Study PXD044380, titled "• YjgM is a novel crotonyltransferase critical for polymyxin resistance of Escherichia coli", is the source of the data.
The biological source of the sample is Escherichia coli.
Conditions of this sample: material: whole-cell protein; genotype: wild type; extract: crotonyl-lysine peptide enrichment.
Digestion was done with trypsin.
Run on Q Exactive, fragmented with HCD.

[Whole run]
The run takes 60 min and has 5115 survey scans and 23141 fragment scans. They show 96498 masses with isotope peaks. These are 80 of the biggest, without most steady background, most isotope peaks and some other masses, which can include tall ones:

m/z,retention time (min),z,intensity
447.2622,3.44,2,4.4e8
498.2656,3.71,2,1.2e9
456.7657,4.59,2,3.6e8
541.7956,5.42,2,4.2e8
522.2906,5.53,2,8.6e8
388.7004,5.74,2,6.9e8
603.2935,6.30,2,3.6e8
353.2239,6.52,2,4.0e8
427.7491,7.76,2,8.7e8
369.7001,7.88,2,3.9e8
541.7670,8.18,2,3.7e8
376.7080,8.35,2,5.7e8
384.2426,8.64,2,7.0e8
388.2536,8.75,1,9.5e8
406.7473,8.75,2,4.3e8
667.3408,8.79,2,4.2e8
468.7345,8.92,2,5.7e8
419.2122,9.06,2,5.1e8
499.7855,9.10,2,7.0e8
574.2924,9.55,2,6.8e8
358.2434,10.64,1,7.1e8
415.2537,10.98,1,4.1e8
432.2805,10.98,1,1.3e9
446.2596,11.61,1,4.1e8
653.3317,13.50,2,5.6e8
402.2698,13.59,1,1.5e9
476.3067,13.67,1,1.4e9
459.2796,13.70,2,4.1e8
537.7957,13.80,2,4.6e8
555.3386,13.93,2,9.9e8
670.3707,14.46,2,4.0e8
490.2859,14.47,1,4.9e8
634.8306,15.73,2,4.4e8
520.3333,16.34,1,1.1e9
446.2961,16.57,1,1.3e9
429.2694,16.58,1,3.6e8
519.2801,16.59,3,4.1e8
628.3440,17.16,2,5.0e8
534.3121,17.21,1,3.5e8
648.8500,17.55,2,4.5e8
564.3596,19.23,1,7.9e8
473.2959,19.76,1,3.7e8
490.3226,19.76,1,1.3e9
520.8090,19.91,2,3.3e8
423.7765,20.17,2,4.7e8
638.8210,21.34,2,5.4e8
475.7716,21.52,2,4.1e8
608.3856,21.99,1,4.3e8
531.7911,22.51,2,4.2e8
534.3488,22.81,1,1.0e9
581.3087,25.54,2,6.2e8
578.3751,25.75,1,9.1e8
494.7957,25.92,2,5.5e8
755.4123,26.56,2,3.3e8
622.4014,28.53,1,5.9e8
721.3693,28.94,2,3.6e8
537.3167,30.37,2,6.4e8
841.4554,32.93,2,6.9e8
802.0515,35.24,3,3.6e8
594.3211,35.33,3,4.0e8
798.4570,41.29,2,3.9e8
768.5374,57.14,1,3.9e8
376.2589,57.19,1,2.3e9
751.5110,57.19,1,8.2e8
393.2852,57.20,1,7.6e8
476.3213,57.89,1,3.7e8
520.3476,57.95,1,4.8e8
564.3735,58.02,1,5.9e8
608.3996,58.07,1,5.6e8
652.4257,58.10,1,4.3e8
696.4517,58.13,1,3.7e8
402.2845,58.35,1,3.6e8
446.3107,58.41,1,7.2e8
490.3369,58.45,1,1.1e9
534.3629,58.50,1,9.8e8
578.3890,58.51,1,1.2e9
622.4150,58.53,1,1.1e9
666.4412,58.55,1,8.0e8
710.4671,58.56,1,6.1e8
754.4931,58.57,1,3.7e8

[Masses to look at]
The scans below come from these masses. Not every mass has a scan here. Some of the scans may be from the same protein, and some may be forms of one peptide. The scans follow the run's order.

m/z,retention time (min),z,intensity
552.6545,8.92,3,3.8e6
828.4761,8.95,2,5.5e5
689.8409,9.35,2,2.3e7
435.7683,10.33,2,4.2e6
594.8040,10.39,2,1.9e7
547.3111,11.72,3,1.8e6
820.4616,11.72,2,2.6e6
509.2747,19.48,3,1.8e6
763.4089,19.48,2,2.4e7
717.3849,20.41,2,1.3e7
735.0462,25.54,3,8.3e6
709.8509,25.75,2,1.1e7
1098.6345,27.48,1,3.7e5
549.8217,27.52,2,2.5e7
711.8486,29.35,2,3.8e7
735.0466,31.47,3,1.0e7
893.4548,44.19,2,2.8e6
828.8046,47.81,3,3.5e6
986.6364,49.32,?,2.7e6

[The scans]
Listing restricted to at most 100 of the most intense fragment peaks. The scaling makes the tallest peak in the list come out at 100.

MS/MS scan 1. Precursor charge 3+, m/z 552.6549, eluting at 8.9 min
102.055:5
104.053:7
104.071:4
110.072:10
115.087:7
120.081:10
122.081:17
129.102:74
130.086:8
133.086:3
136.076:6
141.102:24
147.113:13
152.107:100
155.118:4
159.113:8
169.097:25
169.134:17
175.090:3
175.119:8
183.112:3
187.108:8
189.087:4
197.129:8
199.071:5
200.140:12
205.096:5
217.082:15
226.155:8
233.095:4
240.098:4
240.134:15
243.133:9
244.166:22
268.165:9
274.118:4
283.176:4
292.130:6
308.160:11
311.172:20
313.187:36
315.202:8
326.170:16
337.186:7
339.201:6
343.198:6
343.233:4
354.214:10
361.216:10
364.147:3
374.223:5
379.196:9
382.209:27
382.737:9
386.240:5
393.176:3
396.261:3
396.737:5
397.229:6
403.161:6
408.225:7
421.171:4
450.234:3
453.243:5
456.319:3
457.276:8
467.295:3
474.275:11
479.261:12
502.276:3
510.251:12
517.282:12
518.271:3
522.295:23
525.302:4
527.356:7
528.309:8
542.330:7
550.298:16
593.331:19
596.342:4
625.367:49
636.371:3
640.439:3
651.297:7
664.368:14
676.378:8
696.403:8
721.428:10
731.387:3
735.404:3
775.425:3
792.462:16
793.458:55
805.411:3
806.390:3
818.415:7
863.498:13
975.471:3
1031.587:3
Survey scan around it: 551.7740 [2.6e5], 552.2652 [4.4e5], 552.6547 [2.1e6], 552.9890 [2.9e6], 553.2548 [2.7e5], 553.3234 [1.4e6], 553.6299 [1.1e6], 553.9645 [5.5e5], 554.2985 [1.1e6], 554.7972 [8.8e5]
Putative peptide: AKPVEK[Crotonyl]AAPAPAAAAPK [99%]
From: PTS system mannose-specific EIIAB component (manX, P69799)
Annotation: y1 +K at 147.113; y2 +P at 244.166; y3 +A at 315.202; y4 +A at 386.240; y5 +A at 457.276; y6 +A at 528.309; y7 +P at 625.367; y7²⁺ at 313.187; y8 +A at 696.403; y9 +P at 793.458; y9²⁺ at 397.229; b2 +AK at 200.140; b4 +PV at 396.261; b5 +E at 525.302; b6 +K[Crotonyl] at 721.428; b6²⁺ at 361.216; b7 +A at 792.462; b7²⁺ at 396.737; b8 +A at 863.498; b10 +PA at 1031.587; y1-H2O at 129.102; y1-NH3 at 130.086; y2-H2O at 226.155; b2-NH3 at 183.112; int(AAP) at 240.134; int(PVE-H2O) at 308.160; int(AAPA) at 311.172; int(PVE) at 326.170; int(APAP) at 337.186; int(K[Crotonyl]AA) at 339.201; int(PAAAA) at 382.209; int(PAPAA) at 408.225; int(PAPAAA) at 479.261; int(PVEK[Crotonyl]) at 522.295; int(PVEK[Crotonyl]A) at 593.331; int(PVEK[Crotonyl]AA) at 664.368; immonium E at 102.055

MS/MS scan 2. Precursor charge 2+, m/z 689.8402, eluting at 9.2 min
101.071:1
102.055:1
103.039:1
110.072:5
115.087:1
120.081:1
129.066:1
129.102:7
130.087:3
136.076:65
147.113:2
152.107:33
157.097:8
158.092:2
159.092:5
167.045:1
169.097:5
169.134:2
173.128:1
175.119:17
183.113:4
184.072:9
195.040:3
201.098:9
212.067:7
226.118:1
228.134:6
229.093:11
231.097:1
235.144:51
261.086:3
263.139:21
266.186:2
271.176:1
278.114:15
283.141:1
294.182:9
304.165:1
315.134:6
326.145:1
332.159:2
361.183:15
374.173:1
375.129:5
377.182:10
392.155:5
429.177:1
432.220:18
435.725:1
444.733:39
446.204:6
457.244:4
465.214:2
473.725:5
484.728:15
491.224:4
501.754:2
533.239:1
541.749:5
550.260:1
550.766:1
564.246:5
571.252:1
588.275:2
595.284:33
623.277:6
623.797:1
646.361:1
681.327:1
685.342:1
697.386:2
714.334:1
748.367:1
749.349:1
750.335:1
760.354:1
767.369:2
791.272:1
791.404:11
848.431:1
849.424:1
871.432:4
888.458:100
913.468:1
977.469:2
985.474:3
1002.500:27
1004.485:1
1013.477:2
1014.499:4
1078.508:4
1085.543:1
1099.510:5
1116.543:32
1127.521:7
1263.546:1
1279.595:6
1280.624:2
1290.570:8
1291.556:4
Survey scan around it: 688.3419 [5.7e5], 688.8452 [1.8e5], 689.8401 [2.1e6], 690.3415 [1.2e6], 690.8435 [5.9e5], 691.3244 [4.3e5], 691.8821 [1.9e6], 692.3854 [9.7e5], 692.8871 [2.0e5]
Putative peptide: VYNNPK[Crotonyl]YAGER [99%]
From: PTS system mannose-specific EIIAB component (manX, P69799)
Annotation: y1 +R at 175.119; y2 +E at 304.165; y3 +G at 361.183; y4 +A at 432.220; y5 +Y at 595.284; y6 +K[Crotonyl] at 791.404; y7 +P at 888.458; y7²⁺ at 444.733; y8 +N at 1002.500; y8²⁺ at 501.754; y9 +N at 1116.543; y10 +Y at 1279.595; b2 +VY at 263.139; b3 +N at 377.182; b4 +N at 491.224; b5 +P at 588.275; y1-NH3 at 158.092; y7-NH3 at 871.432; y7-H2O²⁺ at 435.725; y8-NH3 at 985.474; y9-NH3 at 1099.510; y9-NH3²⁺ at 550.260; b5-NH3 at 571.252; b6-NH3 at 767.369; a2 at 235.144; p-NH3²⁺ at 681.327; int(AG-CO) at 101.071; int(AG) at 129.066; int(NN-CO) at 201.098; int(NN) at 229.093; int(PK[Crotonyl]-CO) at 266.186; int(YN) at 278.114; int(PK[Crotonyl]) at 294.182; int(NNP) at 326.145; int(YNN) at 392.155; int(PK[Crotonyl]Y) at 457.244; immonium E at 102.055; immonium Y at 136.076; y9-NH3²⁺ M+1 at 550.766

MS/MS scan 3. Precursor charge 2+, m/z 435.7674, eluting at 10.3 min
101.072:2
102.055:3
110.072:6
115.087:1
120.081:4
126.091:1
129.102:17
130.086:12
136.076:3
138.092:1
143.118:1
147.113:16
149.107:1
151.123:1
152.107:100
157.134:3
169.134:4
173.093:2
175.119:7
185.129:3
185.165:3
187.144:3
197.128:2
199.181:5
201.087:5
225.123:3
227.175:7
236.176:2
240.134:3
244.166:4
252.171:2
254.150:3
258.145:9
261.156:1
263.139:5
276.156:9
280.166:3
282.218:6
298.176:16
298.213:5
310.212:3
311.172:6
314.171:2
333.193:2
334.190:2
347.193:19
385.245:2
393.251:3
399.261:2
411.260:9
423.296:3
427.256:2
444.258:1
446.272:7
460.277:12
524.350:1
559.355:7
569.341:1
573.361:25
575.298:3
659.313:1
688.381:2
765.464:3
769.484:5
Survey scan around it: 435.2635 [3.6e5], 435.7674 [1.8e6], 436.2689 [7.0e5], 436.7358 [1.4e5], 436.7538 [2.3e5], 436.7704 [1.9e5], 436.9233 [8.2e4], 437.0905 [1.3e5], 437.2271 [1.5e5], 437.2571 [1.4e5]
Putative peptide: K[Crotonyl]TLLTQV [85%]
From: PTS system mannose-specific EIIAB component (manX, P69799)
Annotation: y3 +TQV at 347.193; y4 +L at 460.277; y5 +L at 573.361; b2 +K[Crotonyl]T at 298.176; b3 +L at 411.260; b4 +L at 524.350; b2-H2O at 280.166; b3-H2O at 393.251; a1 at 169.134; p-NH3²⁺ at 427.256; immonium Q at 101.072

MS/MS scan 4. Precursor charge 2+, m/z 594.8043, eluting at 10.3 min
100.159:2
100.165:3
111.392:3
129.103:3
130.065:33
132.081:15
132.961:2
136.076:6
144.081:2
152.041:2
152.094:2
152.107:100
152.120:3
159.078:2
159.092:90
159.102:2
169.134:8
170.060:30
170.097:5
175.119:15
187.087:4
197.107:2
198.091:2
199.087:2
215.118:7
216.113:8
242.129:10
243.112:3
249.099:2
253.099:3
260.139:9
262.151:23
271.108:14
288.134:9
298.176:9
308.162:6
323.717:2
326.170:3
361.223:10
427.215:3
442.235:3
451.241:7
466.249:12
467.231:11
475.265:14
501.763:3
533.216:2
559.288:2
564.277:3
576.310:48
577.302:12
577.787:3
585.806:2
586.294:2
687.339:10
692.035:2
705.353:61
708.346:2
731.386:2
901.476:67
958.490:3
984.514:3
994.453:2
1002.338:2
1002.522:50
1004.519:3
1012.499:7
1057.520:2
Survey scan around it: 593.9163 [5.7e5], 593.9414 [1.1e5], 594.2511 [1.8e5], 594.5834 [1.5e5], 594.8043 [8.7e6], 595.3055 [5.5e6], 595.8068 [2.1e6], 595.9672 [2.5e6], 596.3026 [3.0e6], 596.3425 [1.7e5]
Putative peptide: WTK[Crotonyl]ETNVSR [99%]
From: PTS system mannose-specific EIIAB component (manX, P69799)
Annotation: y1 +R at 175.119; y2 +S at 262.151; y3 +V at 361.223; y4 +N at 475.265; y5 +T at 576.310; y6 +E at 705.353; y7 +K[Crotonyl] at 901.476; y7²⁺ at 451.241; y8 +T at 1002.522; y8²⁺ at 501.763; b2 +WT at 288.134; y5-NH3 at 559.288; y6-H2O at 687.339; y7-H2O²⁺ at 442.235; y8-H2O at 984.514; b3-H2O at 466.249; b3-NH3 at 467.231; a2 at 260.139; p-NH3²⁺ at 586.294; int(TK[Crotonyl]) at 298.176; int(K[Crotonyl]E-H2O) at 308.162; int(K[Crotonyl]E) at 326.170; immonium W at 159.092

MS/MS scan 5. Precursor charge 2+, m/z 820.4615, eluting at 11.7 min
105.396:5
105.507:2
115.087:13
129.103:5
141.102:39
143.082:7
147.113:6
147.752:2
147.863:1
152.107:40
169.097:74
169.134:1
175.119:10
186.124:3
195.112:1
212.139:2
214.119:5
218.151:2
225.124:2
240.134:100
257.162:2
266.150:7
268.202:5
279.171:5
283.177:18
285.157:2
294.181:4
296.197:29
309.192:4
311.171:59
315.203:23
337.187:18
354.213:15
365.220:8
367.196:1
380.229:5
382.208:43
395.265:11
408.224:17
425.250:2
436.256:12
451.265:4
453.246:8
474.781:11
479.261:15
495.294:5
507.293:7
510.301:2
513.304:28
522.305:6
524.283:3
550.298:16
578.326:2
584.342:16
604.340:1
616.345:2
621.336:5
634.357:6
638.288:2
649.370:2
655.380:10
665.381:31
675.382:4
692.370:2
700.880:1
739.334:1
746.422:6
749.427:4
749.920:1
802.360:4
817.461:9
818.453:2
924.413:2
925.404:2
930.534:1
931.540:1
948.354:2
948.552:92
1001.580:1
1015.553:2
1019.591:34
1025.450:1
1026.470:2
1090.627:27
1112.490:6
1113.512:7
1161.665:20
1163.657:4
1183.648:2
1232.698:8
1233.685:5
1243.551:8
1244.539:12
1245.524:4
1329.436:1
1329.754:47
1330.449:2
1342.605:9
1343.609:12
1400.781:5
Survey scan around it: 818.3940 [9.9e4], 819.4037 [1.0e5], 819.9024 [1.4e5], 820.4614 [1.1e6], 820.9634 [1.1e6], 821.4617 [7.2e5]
Putative peptide: AAPAPAAAAPK[Crotonyl]AAPTPAK [90%]
From: PTS system mannose-specific EIIAB component (manX, P69799)
Annotation: y1 +K at 147.113; y2 +A at 218.151; y3 +P at 315.203; y5 +PT at 513.304; y6 +A at 584.342; y7 +A at 655.380; y9 +PK[Crotonyl] at 948.552; y9²⁺ at 474.781; y10 +A at 1019.591; y10²⁺ at 510.301; y11 +A at 1090.627; y12 +A at 1161.665; y13 +A at 1232.698; y14 +P at 1329.754; y14²⁺ at 665.381; y15 +A at 1400.781; y16²⁺ +P at 749.427; b2 +AA at 143.082; b3 +P at 240.134; b4 +A at 311.171; b5 +P at 408.224; b6 +A at 479.261; b7 +A at 550.298; b8 +A at 621.336; b9 +A at 692.370; y1-H2O at 129.103; y5-H2O at 495.294; y9-H2O at 930.534; y10-H2O at 1001.580; a2 at 115.087; a3 at 212.139; a4 at 283.177; a5 at 380.229; a6 at 451.265; a7 at 522.305; int(AP-CO) at 141.102; int(AP) at 169.097; int(AAA) at 214.119; int(PAP) at 266.150; int(AAAA) at 285.157; int(PK[Crotonyl]) at 294.181; int(APAP) at 337.187; int(APK[Crotonyl]) at 365.220; int(APTP) at 367.196; int(PAAAA) at 382.208; int(AAPK[Crotonyl]) at 436.256; int(PK[Crotonyl]AAPT) at 634.357; y9-H2O M+1 at 931.540

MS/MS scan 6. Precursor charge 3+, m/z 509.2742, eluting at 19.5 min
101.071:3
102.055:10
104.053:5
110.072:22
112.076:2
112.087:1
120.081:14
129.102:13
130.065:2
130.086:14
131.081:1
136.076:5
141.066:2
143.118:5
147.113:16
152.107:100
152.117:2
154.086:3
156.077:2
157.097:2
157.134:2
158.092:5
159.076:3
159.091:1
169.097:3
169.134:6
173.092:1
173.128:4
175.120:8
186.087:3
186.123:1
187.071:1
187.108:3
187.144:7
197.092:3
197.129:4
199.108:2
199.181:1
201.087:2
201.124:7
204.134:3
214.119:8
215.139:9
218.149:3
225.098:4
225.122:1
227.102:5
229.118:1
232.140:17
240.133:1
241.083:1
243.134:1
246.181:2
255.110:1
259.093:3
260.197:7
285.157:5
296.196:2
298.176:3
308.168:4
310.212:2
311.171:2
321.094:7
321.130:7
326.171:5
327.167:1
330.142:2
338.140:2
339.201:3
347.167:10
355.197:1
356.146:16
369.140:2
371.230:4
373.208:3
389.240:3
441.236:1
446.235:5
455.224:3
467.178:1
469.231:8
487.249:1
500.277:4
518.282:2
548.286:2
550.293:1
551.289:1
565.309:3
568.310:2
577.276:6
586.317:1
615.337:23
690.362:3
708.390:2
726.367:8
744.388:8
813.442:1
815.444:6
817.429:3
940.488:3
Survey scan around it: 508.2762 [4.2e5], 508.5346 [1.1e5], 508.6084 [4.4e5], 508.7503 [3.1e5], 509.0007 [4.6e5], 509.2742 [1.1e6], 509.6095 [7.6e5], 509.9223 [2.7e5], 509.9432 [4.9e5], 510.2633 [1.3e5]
Putative peptide: VNASTLK[Crotonyl]EPEEIK [99%]
From: Glycine--tRNA ligase beta subunit (glyS, P00961)
Annotation: y1 +K at 147.113; y2 +I at 260.197; y3 +E at 389.240; y4 +E at 518.282; y5 +P at 615.337; y5²⁺ at 308.168; y6 +E at 744.388; y7 +K[Crotonyl] at 940.488; b2 +VN at 214.119; b3 +A at 285.157; b6 +STL at 586.317; b12²⁺ at 690.362; y1-H2O at 129.102; y1-NH3 at 130.086; y3-H2O at 371.230; y4-H2O at 500.277; y6-H2O at 726.367; b2-NH3 at 197.092; b5-H2O at 455.224; b6-H2O at 568.310; a2 at 186.123; int(EPE) at 356.146; int(ASTL) at 373.208; int(PEEI) at 469.231; immonium E at 102.055

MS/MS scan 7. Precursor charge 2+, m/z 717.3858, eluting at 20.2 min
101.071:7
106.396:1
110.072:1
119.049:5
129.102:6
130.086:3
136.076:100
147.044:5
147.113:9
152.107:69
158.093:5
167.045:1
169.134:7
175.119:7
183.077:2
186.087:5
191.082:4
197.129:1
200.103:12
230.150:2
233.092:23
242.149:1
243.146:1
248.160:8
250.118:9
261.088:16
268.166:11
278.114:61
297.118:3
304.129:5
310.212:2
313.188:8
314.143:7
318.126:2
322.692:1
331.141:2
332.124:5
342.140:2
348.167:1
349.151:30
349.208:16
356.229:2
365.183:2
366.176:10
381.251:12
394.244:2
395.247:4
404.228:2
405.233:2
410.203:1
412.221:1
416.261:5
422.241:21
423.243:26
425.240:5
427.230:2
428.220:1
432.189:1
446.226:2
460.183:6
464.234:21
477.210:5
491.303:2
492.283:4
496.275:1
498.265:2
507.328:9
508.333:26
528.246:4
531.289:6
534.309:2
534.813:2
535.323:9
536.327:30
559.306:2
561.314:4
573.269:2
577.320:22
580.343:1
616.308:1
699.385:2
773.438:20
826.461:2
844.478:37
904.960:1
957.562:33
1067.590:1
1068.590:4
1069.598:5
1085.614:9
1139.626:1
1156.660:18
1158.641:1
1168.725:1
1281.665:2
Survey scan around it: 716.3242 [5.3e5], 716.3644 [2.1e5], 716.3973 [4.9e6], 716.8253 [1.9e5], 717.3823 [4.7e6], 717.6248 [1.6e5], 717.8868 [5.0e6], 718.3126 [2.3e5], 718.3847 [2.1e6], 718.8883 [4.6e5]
Putative peptide: YNAQLAK[Crotonyl]LDTTK [99%]
From: PTS system mannose-specific EIIAB component (manX, P69799)
Annotation: y1 +K at 147.113; y2 +T at 248.160; y3 +T at 349.208; y4 +D at 464.234; y5 +L at 577.320; y6 +K[Crotonyl] at 773.438; y7 +A at 844.478; y8 +L at 957.562; y9 +Q at 1085.614; y10 +A at 1156.660; b2 +YN at 278.114; b3 +A at 349.151; b4 +Q at 477.210; y1-H2O at 129.102; y1-NH3 at 130.086; y2-H2O at 230.150; y4-H2O at 446.226; y5-H2O at 559.306; y7-H2O at 826.461; y9-NH3 at 1068.590; y9-H2O²⁺ at 534.309; y10-NH3 at 1139.626; b2-NH3 at 261.088; b3-H2O at 331.141; b3-NH3 at 332.124; b4-NH3 at 460.183; b5-NH3 at 573.269; a2 at 250.118; int(NA-CO) at 158.093; int(NA) at 186.087; int(AQ) at 200.103; int(QL) at 242.149; int(AK[Crotonyl]) at 268.166; int(K[Crotonyl]L) at 310.212; int(AQL) at 313.188; int(NAQ) at 314.143; int(LAK[Crotonyl]) at 381.251; int(K[Crotonyl]LD) at 425.240; int(NAQL) at 427.230; int(AK[Crotonyl]LD) at 496.275; immonium Q at 101.071; immonium Y at 136.076; y9-H2O²⁺ M+1 at 534.813; y9-NH3 M+1 at 1069.598

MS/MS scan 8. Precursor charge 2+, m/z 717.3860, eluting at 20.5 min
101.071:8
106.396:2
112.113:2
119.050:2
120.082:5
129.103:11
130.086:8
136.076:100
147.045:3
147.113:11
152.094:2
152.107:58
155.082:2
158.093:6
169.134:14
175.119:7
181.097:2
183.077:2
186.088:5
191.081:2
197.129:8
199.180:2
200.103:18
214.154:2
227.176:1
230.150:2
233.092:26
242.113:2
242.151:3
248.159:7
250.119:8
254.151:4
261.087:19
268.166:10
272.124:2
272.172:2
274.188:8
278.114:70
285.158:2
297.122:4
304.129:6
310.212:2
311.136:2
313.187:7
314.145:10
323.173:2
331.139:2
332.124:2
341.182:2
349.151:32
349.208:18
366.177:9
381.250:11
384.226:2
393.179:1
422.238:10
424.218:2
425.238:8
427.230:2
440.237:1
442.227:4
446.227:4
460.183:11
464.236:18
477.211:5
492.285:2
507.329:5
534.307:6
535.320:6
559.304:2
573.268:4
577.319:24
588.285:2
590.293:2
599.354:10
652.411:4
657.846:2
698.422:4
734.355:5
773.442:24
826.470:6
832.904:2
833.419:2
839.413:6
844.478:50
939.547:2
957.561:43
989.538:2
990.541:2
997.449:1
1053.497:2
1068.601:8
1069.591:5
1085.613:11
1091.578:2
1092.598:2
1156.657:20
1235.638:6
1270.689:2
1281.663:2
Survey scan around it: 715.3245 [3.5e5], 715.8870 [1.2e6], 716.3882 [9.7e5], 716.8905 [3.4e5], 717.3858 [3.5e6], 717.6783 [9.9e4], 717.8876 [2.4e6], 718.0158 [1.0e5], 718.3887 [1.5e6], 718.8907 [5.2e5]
Same precursor as scan 7 and at about the same time. Shared peaks include scan 7's y3, y4, y5, y6, y7, y8, y9 and y10.
Putative peptide: YNAQLAK[Crotonyl]LDTTK [99%]
From: PTS system mannose-specific EIIAB component (manX, P69799)
Annotation: y1 +K at 147.113; y2 +T at 248.159; y3 +T at 349.208; y4 +D at 464.236; y5 +L at 577.319; y6 +K[Crotonyl] at 773.442; y7 +A at 844.478; y8 +L at 957.561; y9 +Q at 1085.613; y10 +A at 1156.657; y11 +N at 1270.689; b2 +YN at 278.114; b3 +A at 349.151; b4 +Q at 477.211; b5 +L at 590.293; y1-H2O at 129.103; y1-NH3 at 130.086; y2-H2O at 230.150; y4-H2O at 446.227; y5-H2O at 559.304; y7-H2O at 826.470; y8-H2O at 939.547; y9-NH3 at 1068.601; y9-H2O²⁺ at 534.307; b2-NH3 at 261.087; b3-H2O at 331.139; b3-NH3 at 332.124; b4-NH3 at 460.183; b5-NH3 at 573.268; a2 at 250.119; int(NA-CO) at 158.093; int(NA) at 186.088; int(AQ) at 200.103; int(QL-CO) at 214.154; int(QL) at 242.151; int(AK[Crotonyl]) at 268.166; int(K[Crotonyl]L) at 310.212; int(AQL) at 313.187; int(NAQ) at 314.145; int(LAK[Crotonyl]) at 381.250; int(AQLA) at 384.226; int(K[Crotonyl]LD) at 425.238; int(NAQL) at 427.230; immonium Q at 101.071; immonium Y at 136.076

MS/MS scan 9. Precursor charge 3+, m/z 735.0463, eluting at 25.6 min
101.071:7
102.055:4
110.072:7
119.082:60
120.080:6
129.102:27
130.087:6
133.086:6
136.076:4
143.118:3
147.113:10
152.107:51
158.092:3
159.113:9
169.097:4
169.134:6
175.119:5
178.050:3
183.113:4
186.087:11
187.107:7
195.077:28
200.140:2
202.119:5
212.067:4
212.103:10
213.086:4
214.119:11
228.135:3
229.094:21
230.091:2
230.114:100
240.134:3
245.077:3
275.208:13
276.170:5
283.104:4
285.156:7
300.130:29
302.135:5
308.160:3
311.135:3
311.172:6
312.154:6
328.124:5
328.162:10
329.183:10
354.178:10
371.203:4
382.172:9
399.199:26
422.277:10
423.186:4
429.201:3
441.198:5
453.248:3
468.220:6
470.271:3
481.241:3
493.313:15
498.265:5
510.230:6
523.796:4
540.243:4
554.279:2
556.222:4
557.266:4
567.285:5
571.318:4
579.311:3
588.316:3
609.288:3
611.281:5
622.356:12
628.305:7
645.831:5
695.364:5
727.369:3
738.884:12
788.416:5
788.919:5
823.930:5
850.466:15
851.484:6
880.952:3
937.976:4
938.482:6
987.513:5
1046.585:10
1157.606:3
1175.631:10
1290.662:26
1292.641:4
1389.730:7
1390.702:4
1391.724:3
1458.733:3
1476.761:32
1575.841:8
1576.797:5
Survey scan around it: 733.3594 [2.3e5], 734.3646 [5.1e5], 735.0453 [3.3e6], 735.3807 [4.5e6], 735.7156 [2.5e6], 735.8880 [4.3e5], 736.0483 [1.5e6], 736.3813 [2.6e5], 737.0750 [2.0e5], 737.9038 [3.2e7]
Putative peptide: TQVNNAVSVDEK[Crotonyl]DIEAFKK [99%]
From: PTS system mannose-specific EIIAB component (manX, P69799)
Annotation: y1 +K at 147.113; y2 +K at 275.208; y3 +F at 422.277; y4 +A at 493.313; y5 +E at 622.356; y7 +DI at 850.466; y8 +K[Crotonyl] at 1046.585; y8²⁺ at 523.796; y9 +E at 1175.631; y9²⁺ at 588.316; y10 +D at 1290.662; y10²⁺ at 645.831; y11 +V at 1389.730; y11²⁺ at 695.364; y12 +S at 1476.761; y12²⁺ at 738.884; y13 +V at 1575.841; y13²⁺ at 788.416; y14²⁺ +A at 823.930; y15²⁺ +N at 880.952; y16²⁺ +N at 937.976; y17²⁺ +V at 987.513; b2 +TQ at 230.114; b3 +V at 329.183; b5 +NN at 557.266; b6 +A at 628.305; b7 +V at 727.369; y1-H2O at 129.102; y1-NH3 at 130.087; y9-H2O at 1157.606; y9-H2O²⁺ at 579.311; y12-H2O at 1458.733; b2-H2O at 212.103; b2-NH3 at 213.086; b3-H2O at 311.172; b3-NH3 at 312.154; b5-NH3 at 540.243; b6-NH3 at 611.281; a2 at 202.119; int(NA-CO) at 158.092; int(VS-CO) at 159.113; int(VS-H2O) at 169.097; int(NA) at 186.087; int(VS) at 187.107; int(QV-CO) at 200.140; int(VN) at 214.119; int(QV) at 228.135; int(NN) at 229.094; int(DE) at 245.077; int(FK) at 276.170; int(NAV) at 285.156; int(NNA) at 300.130; int(SVD) at 302.135; int(VNN) at 328.162; int(VNNA) at 399.199; int(DEK[Crotonyl]-H2O) at 423.186; int(DIEA) at 429.201; int(DEK[Crotonyl]) at 441.198; int(EK[Crotonyl]DI) at 554.279; int(DEK[Crotonyl]D) at 556.222; immonium Q at 101.071; immonium E at 102.055; immonium F at 120.080; y13²⁺ M+1 at 788.919; y16²⁺ M+1 at 938.482

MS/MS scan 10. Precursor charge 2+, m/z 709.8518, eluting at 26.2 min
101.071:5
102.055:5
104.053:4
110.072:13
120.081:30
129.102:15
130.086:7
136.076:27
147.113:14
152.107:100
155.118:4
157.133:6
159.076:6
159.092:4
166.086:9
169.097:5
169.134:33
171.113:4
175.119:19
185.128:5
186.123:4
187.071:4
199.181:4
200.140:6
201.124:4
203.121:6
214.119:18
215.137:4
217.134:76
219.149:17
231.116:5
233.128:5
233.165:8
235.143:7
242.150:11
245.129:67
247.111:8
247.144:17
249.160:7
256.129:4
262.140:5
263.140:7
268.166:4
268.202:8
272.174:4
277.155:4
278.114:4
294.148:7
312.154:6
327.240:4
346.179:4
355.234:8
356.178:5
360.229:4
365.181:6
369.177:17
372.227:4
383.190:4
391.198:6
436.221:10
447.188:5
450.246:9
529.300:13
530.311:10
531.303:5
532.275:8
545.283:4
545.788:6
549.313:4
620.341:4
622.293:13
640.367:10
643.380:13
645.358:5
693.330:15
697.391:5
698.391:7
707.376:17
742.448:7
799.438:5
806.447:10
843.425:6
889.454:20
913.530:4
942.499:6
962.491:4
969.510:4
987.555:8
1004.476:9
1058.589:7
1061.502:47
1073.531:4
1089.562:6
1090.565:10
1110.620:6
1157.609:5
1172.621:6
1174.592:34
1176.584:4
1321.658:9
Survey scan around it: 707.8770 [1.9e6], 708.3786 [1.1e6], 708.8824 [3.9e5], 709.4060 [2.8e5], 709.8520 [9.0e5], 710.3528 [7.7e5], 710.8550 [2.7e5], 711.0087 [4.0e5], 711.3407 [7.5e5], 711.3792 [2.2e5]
Putative peptide: unassigned

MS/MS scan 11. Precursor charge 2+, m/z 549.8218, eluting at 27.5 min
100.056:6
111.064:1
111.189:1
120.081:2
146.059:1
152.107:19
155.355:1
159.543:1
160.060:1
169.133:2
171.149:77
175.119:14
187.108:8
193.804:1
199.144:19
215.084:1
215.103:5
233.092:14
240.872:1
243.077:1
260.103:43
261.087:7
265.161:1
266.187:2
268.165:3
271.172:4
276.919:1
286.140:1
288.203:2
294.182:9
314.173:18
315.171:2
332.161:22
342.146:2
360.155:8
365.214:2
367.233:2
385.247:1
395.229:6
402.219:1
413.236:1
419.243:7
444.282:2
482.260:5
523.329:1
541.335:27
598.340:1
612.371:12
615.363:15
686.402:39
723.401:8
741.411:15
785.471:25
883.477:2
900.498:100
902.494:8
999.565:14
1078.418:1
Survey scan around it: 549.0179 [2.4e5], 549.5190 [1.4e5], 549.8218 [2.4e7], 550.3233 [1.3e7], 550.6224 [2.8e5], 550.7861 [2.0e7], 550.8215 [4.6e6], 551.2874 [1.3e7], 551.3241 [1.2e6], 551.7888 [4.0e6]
Putative peptide: VVDVAK[Crotonyl]MIR [90%]
From: PTS system mannose-specific EIIAB component (manX, P69799)
Annotation: y1 +R at 175.119; y2 +I at 288.203; y3 +M at 419.243; y4 +K[Crotonyl] at 615.363; y5 +A at 686.402; y6 +V at 785.471; y7 +D at 900.498; y8 +V at 999.565; b2 +VV at 199.144; b3 +D at 314.173; b4 +V at 413.236; y3-NH3 at 402.219; y4-NH3 at 598.340; y7-NH3 at 883.477; b4-H2O at 395.229; a2 at 171.149; a4 at 385.247; int(VD-CO) at 187.108; int(VD) at 215.103; int(AK[Crotonyl]) at 268.165; int(DVA) at 286.140; int(VAK[Crotonyl]) at 367.233; int(DVAK[Crotonyl]) at 482.260

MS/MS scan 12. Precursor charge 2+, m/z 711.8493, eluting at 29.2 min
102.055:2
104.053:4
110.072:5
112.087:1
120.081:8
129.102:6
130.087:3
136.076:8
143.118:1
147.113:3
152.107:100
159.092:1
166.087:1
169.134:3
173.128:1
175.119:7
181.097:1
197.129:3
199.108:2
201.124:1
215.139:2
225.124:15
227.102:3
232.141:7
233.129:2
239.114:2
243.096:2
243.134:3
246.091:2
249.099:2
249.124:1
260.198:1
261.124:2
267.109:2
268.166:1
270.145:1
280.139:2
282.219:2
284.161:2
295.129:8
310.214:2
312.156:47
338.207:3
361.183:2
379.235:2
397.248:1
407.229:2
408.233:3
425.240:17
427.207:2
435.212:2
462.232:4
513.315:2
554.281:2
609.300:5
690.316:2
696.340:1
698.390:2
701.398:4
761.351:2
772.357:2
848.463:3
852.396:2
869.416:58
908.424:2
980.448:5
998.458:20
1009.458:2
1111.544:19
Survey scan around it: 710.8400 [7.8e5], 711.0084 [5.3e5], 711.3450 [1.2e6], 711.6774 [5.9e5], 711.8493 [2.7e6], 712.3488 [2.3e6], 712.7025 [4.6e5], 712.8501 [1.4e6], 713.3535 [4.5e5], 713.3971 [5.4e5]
Putative peptide: DK[Crotonyl]LEPYFTEGR [99%]
From: Glycine--tRNA ligase beta subunit (glyS, P00961)
Annotation: y1 +R at 175.119; y2 +G at 232.141; y3 +E at 361.183; y4 +T at 462.232; y5 +F at 609.300; y6 +Y at 772.357; y7 +P at 869.416; y7²⁺ at 435.212; y8 +E at 998.458; y9 +L at 1111.544; b2 +DK[Crotonyl] at 312.156; b3 +L at 425.240; b4 +E at 554.281; y7-NH3 at 852.396; y8-H2O at 980.448; b2-NH3 at 295.129; b3-H2O at 407.229; a2 at 284.161; a3 at 397.248; int(EP-CO) at 199.108; int(LE-CO) at 215.139; int(LE-H2O) at 225.124; int(EP) at 227.102; int(PY-CO) at 233.129; int(LE) at 243.134; int(FT) at 249.124; int(PY) at 261.124; int(K[Crotonyl]L-CO) at 282.219; int(K[Crotonyl]L) at 310.214; immonium E at 102.055; immonium R-NH3 at 112.087; immonium F at 120.081; immonium Y at 136.076

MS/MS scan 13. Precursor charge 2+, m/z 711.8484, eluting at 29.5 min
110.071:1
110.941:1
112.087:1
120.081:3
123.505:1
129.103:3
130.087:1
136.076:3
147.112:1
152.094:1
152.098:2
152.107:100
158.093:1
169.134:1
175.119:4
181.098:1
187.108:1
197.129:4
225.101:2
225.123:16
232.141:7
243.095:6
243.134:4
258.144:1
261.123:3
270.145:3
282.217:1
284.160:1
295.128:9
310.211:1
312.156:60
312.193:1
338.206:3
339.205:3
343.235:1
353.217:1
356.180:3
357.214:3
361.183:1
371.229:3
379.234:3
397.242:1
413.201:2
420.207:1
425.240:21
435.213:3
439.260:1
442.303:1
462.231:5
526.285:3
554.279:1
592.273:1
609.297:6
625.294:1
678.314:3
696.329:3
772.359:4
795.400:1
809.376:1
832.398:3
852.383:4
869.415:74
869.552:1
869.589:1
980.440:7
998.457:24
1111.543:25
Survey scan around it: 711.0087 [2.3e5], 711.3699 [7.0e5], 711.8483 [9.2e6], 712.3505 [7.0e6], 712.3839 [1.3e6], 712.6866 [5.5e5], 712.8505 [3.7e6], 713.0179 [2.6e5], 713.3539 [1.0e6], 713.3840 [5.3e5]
The same precursor as scan 12 and at about the same time. Shared peaks include scan 12's y3, y4, y5, y6, y7, y7²⁺, y8 and y9.
Putative peptide: DK[Crotonyl]LEPYFTEGR [99%]
From: Glycine--tRNA ligase beta subunit (glyS, P00961)
Annotation: y1 +R at 175.119; y2 +G at 232.141; y3 +E at 361.183; y4 +T at 462.231; y5 +F at 609.297; y6 +Y at 772.359; y7 +P at 869.415; y7²⁺ at 435.213; y8 +E at 998.457; y9 +L at 1111.543; b2 +DK[Crotonyl] at 312.156; b3 +L at 425.240; b4 +E at 554.279; y1-NH3 at 158.093; y5-NH3 at 592.273; y7-NH3 at 852.383; y8-H2O at 980.440; b2-NH3 at 295.128; a2 at 284.160; a3 at 397.242; a4 at 526.285; int(LE-H2O) at 225.123; int(LE) at 243.134; int(PY) at 261.123; int(K[Crotonyl]L-CO) at 282.217; int(K[Crotonyl]L) at 310.211; immonium R-NH3 at 112.087; immonium F at 120.081; immonium Y at 136.076

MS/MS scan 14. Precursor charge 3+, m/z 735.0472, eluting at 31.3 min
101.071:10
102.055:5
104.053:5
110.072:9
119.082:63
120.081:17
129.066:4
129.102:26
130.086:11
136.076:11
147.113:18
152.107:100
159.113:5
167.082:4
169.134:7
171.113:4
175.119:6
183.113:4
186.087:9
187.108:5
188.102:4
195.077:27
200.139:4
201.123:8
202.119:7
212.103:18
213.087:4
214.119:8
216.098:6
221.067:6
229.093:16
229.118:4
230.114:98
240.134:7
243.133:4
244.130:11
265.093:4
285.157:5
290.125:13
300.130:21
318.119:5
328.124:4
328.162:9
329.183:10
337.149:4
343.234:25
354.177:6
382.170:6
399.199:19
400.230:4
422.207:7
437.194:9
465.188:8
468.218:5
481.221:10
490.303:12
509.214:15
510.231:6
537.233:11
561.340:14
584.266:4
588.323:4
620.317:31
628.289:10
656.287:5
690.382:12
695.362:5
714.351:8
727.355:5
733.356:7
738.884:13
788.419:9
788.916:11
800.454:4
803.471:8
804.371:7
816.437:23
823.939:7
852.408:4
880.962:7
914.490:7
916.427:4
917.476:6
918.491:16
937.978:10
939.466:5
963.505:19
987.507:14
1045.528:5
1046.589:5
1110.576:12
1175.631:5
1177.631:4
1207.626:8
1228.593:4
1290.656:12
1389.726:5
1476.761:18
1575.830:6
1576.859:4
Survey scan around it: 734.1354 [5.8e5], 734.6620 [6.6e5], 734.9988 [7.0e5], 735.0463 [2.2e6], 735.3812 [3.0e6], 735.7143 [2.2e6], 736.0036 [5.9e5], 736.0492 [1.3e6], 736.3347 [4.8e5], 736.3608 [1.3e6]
The same precursor as scan 9, but 6 min later. A modification may sit on another residue here, which would move the fragments between the two sites. Recurring here: that scan's y12, y12²⁺, y13, y13²⁺, y14²⁺, y15²⁺, y16²⁺ and y17²⁺.
Putative peptide: TQVNNAVSVDEKDIEAFK[Crotonyl]K [99%]
From: PTS system mannose-specific EIIAB component (manX, P69799)
Annotation: y1 +K at 147.113; y2 +K[Crotonyl] at 343.234; y3 +F at 490.303; y4 +A at 561.340; y5 +E at 690.382; y6 +I at 803.471; y7 +D at 918.491; y8 +K at 1046.589; y9 +E at 1175.631; y9²⁺ at 588.323; y10 +D at 1290.656; y11 +V at 1389.726; y11²⁺ at 695.362; y12 +S at 1476.761; y12²⁺ at 738.884; y13 +V at 1575.830; y13²⁺ at 788.419; y14²⁺ +A at 823.939; y15²⁺ +N at 880.962; y16²⁺ +N at 937.978; y17²⁺ +V at 987.507; b2 +TQ at 230.114; b3 +V at 329.183; y1-H2O at 129.102; y1-NH3 at 130.086; b2-H2O at 212.103; b2-NH3 at 213.087; a2 at 202.119; int(NAV) at 285.157; int(NNA) at 300.130; int(VNN) at 328.162; int(VNNA) at 399.199; immonium Q at 101.071; immonium E at 102.055; immonium F at 120.081; y13²⁺ M+1 at 788.916

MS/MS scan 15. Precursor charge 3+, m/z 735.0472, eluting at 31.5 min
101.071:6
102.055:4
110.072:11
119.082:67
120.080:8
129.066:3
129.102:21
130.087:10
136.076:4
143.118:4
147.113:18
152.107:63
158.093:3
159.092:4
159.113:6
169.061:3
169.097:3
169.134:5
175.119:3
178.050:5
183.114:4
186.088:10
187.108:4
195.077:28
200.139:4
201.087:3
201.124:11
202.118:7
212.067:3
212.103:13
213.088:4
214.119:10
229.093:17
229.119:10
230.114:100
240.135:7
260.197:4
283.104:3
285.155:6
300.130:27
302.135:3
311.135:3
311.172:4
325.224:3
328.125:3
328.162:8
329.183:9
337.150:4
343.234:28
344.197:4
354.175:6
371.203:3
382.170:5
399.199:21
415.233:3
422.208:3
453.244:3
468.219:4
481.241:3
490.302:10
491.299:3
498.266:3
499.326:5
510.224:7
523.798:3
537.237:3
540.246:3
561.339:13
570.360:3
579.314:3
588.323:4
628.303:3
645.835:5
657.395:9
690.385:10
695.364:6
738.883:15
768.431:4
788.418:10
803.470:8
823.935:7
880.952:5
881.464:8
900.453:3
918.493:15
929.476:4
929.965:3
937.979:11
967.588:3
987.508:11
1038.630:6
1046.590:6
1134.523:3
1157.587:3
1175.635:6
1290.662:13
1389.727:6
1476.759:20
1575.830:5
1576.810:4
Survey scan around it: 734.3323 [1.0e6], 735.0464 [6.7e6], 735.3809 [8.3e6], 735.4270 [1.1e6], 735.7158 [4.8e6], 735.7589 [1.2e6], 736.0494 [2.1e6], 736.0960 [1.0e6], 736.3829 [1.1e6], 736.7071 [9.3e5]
The same precursor as scan 14 and at about the same time. Shared peaks include that scan's y12, y12²⁺, y13, y13²⁺, y14²⁺, y15²⁺, y16²⁺ and y17²⁺.
Putative peptide: TQVNNAVSVDEKDIEAFK[Crotonyl]K [99%]
From: PTS system mannose-specific EIIAB component (manX, P69799)
Annotation: y1 +K at 147.113; y2 +K[Crotonyl] at 343.234; y3 +F at 490.302; y4 +A at 561.339; y5 +E at 690.385; y6 +I at 803.470; y7 +D at 918.493; y8 +K at 1046.590; y8²⁺ at 523.798; y9 +E at 1175.635; y9²⁺ at 588.323; y10 +D at 1290.662; y10²⁺ at 645.835; y11 +V at 1389.727; y11²⁺ at 695.364; y12 +S at 1476.759; y12²⁺ at 738.883; y13 +V at 1575.830; y13²⁺ at 788.418; y14²⁺ +A at 823.935; y15²⁺ +N at 880.952; y16²⁺ +N at 937.979; y17²⁺ +V at 987.508; b2 +TQ at 230.114; b3 +V at 329.183; b6 +NNA at 628.303; y1-H2O at 129.102; y1-NH3 at 130.087; y2-H2O at 325.224; y9-H2O²⁺ at 579.314; b2-H2O at 212.103; b2-NH3 at 213.088; b3-H2O at 311.172; b5-NH3 at 540.246; a2 at 202.118; int(NA-CO) at 158.093; int(VS-CO) at 159.113; int(VS-H2O) at 169.097; int(NA) at 186.088; int(VS) at 187.108; int(EA) at 201.087; int(DI-CO) at 201.124; int(VN) at 214.119; int(NN) at 229.093; int(DI) at 229.119; int(NAV) at 285.155; int(NNA) at 300.130; int(SVD) at 302.135; int(VNN) at 328.162; int(FK[Crotonyl]) at 344.197; int(VNNA) at 399.199; int(AFK[Crotonyl]) at 415.233; immonium Q at 101.071; immonium E at 102.055; immonium F at 120.080

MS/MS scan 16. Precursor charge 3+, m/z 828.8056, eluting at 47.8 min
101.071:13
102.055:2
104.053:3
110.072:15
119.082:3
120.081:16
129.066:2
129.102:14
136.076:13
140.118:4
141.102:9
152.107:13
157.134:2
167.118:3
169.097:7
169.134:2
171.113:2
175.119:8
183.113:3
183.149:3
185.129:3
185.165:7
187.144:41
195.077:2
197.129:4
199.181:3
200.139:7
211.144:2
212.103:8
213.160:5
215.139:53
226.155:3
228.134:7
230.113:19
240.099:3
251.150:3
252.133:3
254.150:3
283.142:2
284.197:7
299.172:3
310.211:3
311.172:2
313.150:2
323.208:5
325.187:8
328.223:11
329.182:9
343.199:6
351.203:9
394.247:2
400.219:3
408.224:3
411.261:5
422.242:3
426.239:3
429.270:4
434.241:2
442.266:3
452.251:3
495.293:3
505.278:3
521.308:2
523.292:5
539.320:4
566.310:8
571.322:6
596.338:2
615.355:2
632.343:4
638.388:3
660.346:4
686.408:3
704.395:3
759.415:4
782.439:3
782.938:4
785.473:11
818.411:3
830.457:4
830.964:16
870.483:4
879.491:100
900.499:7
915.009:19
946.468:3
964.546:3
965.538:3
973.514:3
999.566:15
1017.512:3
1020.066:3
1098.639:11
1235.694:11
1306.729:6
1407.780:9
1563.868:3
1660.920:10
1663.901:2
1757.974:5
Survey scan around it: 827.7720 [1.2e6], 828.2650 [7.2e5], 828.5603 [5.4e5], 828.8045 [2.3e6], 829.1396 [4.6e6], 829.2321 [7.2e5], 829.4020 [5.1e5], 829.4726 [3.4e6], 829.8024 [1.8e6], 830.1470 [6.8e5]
Compared with scan 11, the neutral mass is about 1385.77 Da heavier. The peaks in common include that scan's y1, y5, y6, y7 and y8.
Putative peptide: TLLTQVAPPGVTAHVVDVAK[Crotonyl]MIR [99%]
From: PTS system mannose-specific EIIAB component (manX, P69799)
Annotation: y1 +R at 175.119; y5 at 686.408; y6 +V at 785.473; y7 +D at 900.499; y8 +V at 999.566; y9 +V at 1098.639; y10 +H at 1235.694; y11 +A at 1306.729; y12 +T at 1407.780; y12²⁺ at 704.395; y14 +GV at 1563.868; y14²⁺ at 782.439; y15 +P at 1660.920; y15²⁺ at 830.964; y16 +P at 1757.974; y16²⁺ at 879.491; y17²⁺ +A at 915.009; y18²⁺ +V at 964.546; b2 +TL at 215.139; b3 +L at 328.223; b4 +T at 429.270; y16-H2O²⁺ at 870.483; y19-NH3²⁺ at 1020.066; b2-H2O at 197.129; b3-H2O at 310.211; b4-H2O at 411.261; b5-H2O at 539.320; b6-H2O at 638.388; a2 at 187.144; int(AP-CO) at 141.102; int(AP) at 169.097; int(VA) at 171.113; int(QV-CO) at 200.139; int(TQ-H2O) at 212.103; int(QV) at 228.134; int(TQ) at 230.113; int(PPG) at 252.133; int(PGV) at 254.150; int(QVA) at 299.172; int(TQV-H2O) at 311.172; int(LTQ-H2O) at 325.187; int(TQV) at 329.182; int(LTQ) at 343.199; int(PPGV) at 351.203; int(TQVA) at 400.219; int(LTQV) at 442.266; int(PPGVT) at 452.251; int(PPGVTA) at 523.292; immonium Q at 101.071; immonium M at 104.053; immonium H at 110.072; y14²⁺ M+1 at 782.938

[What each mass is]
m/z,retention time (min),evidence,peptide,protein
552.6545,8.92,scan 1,AKPVEK[Crotonyl]AAPAPAAAAPK,manX
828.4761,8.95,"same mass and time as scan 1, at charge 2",AKPVEK[Crotonyl]AAPAPAAAAPK,manX
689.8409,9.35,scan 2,VYNNPK[Crotonyl]YAGER,manX
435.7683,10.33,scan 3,K[Crotonyl]TLLTQV,manX
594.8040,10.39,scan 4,WTK[Crotonyl]ETNVSR,manX
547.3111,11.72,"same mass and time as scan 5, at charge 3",AAPAPAAAAPK[Crotonyl]AAPTPAK,manX
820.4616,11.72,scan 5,AAPAPAAAAPK[Crotonyl]AAPTPAK,manX
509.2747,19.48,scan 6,VNASTLK[Crotonyl]EPEEIK,glyS
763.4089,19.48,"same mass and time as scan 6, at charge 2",VNASTLK[Crotonyl]EPEEIK,glyS
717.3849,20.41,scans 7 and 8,YNAQLAK[Crotonyl]LDTTK,manX
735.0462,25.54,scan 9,TQVNNAVSVDEK[Crotonyl]DIEAFKK,manX
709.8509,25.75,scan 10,unlabelled,-
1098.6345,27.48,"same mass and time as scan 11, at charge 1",VVDVAK[Crotonyl]MIR,manX
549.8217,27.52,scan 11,VVDVAK[Crotonyl]MIR,manX
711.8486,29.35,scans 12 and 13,DK[Crotonyl]LEPYFTEGR,glyS
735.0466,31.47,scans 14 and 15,TQVNNAVSVDEKDIEAFK[Crotonyl]K,manX
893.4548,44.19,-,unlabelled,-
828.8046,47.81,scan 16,TLLTQVAPPGVTAHVVDVAK[Crotonyl]MIR,manX
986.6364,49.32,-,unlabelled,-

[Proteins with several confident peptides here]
- Scans 1, 2, 3, 4, 5, 7, 8, 9, 11, 14, 15 and 16: 9 peptides of PTS system mannose-specific EIIAB component (manX, P69799). These scans cover residues 49-60, 131-154, 182-190, 205-239 and 275-293 of its 323 residues.
- Scans 6, 12 and 13: 2 peptides of Glycine--tRNA ligase beta subunit (glyS, P00961). These scans cover residues 601-613 and 623-633 of its 689 residues.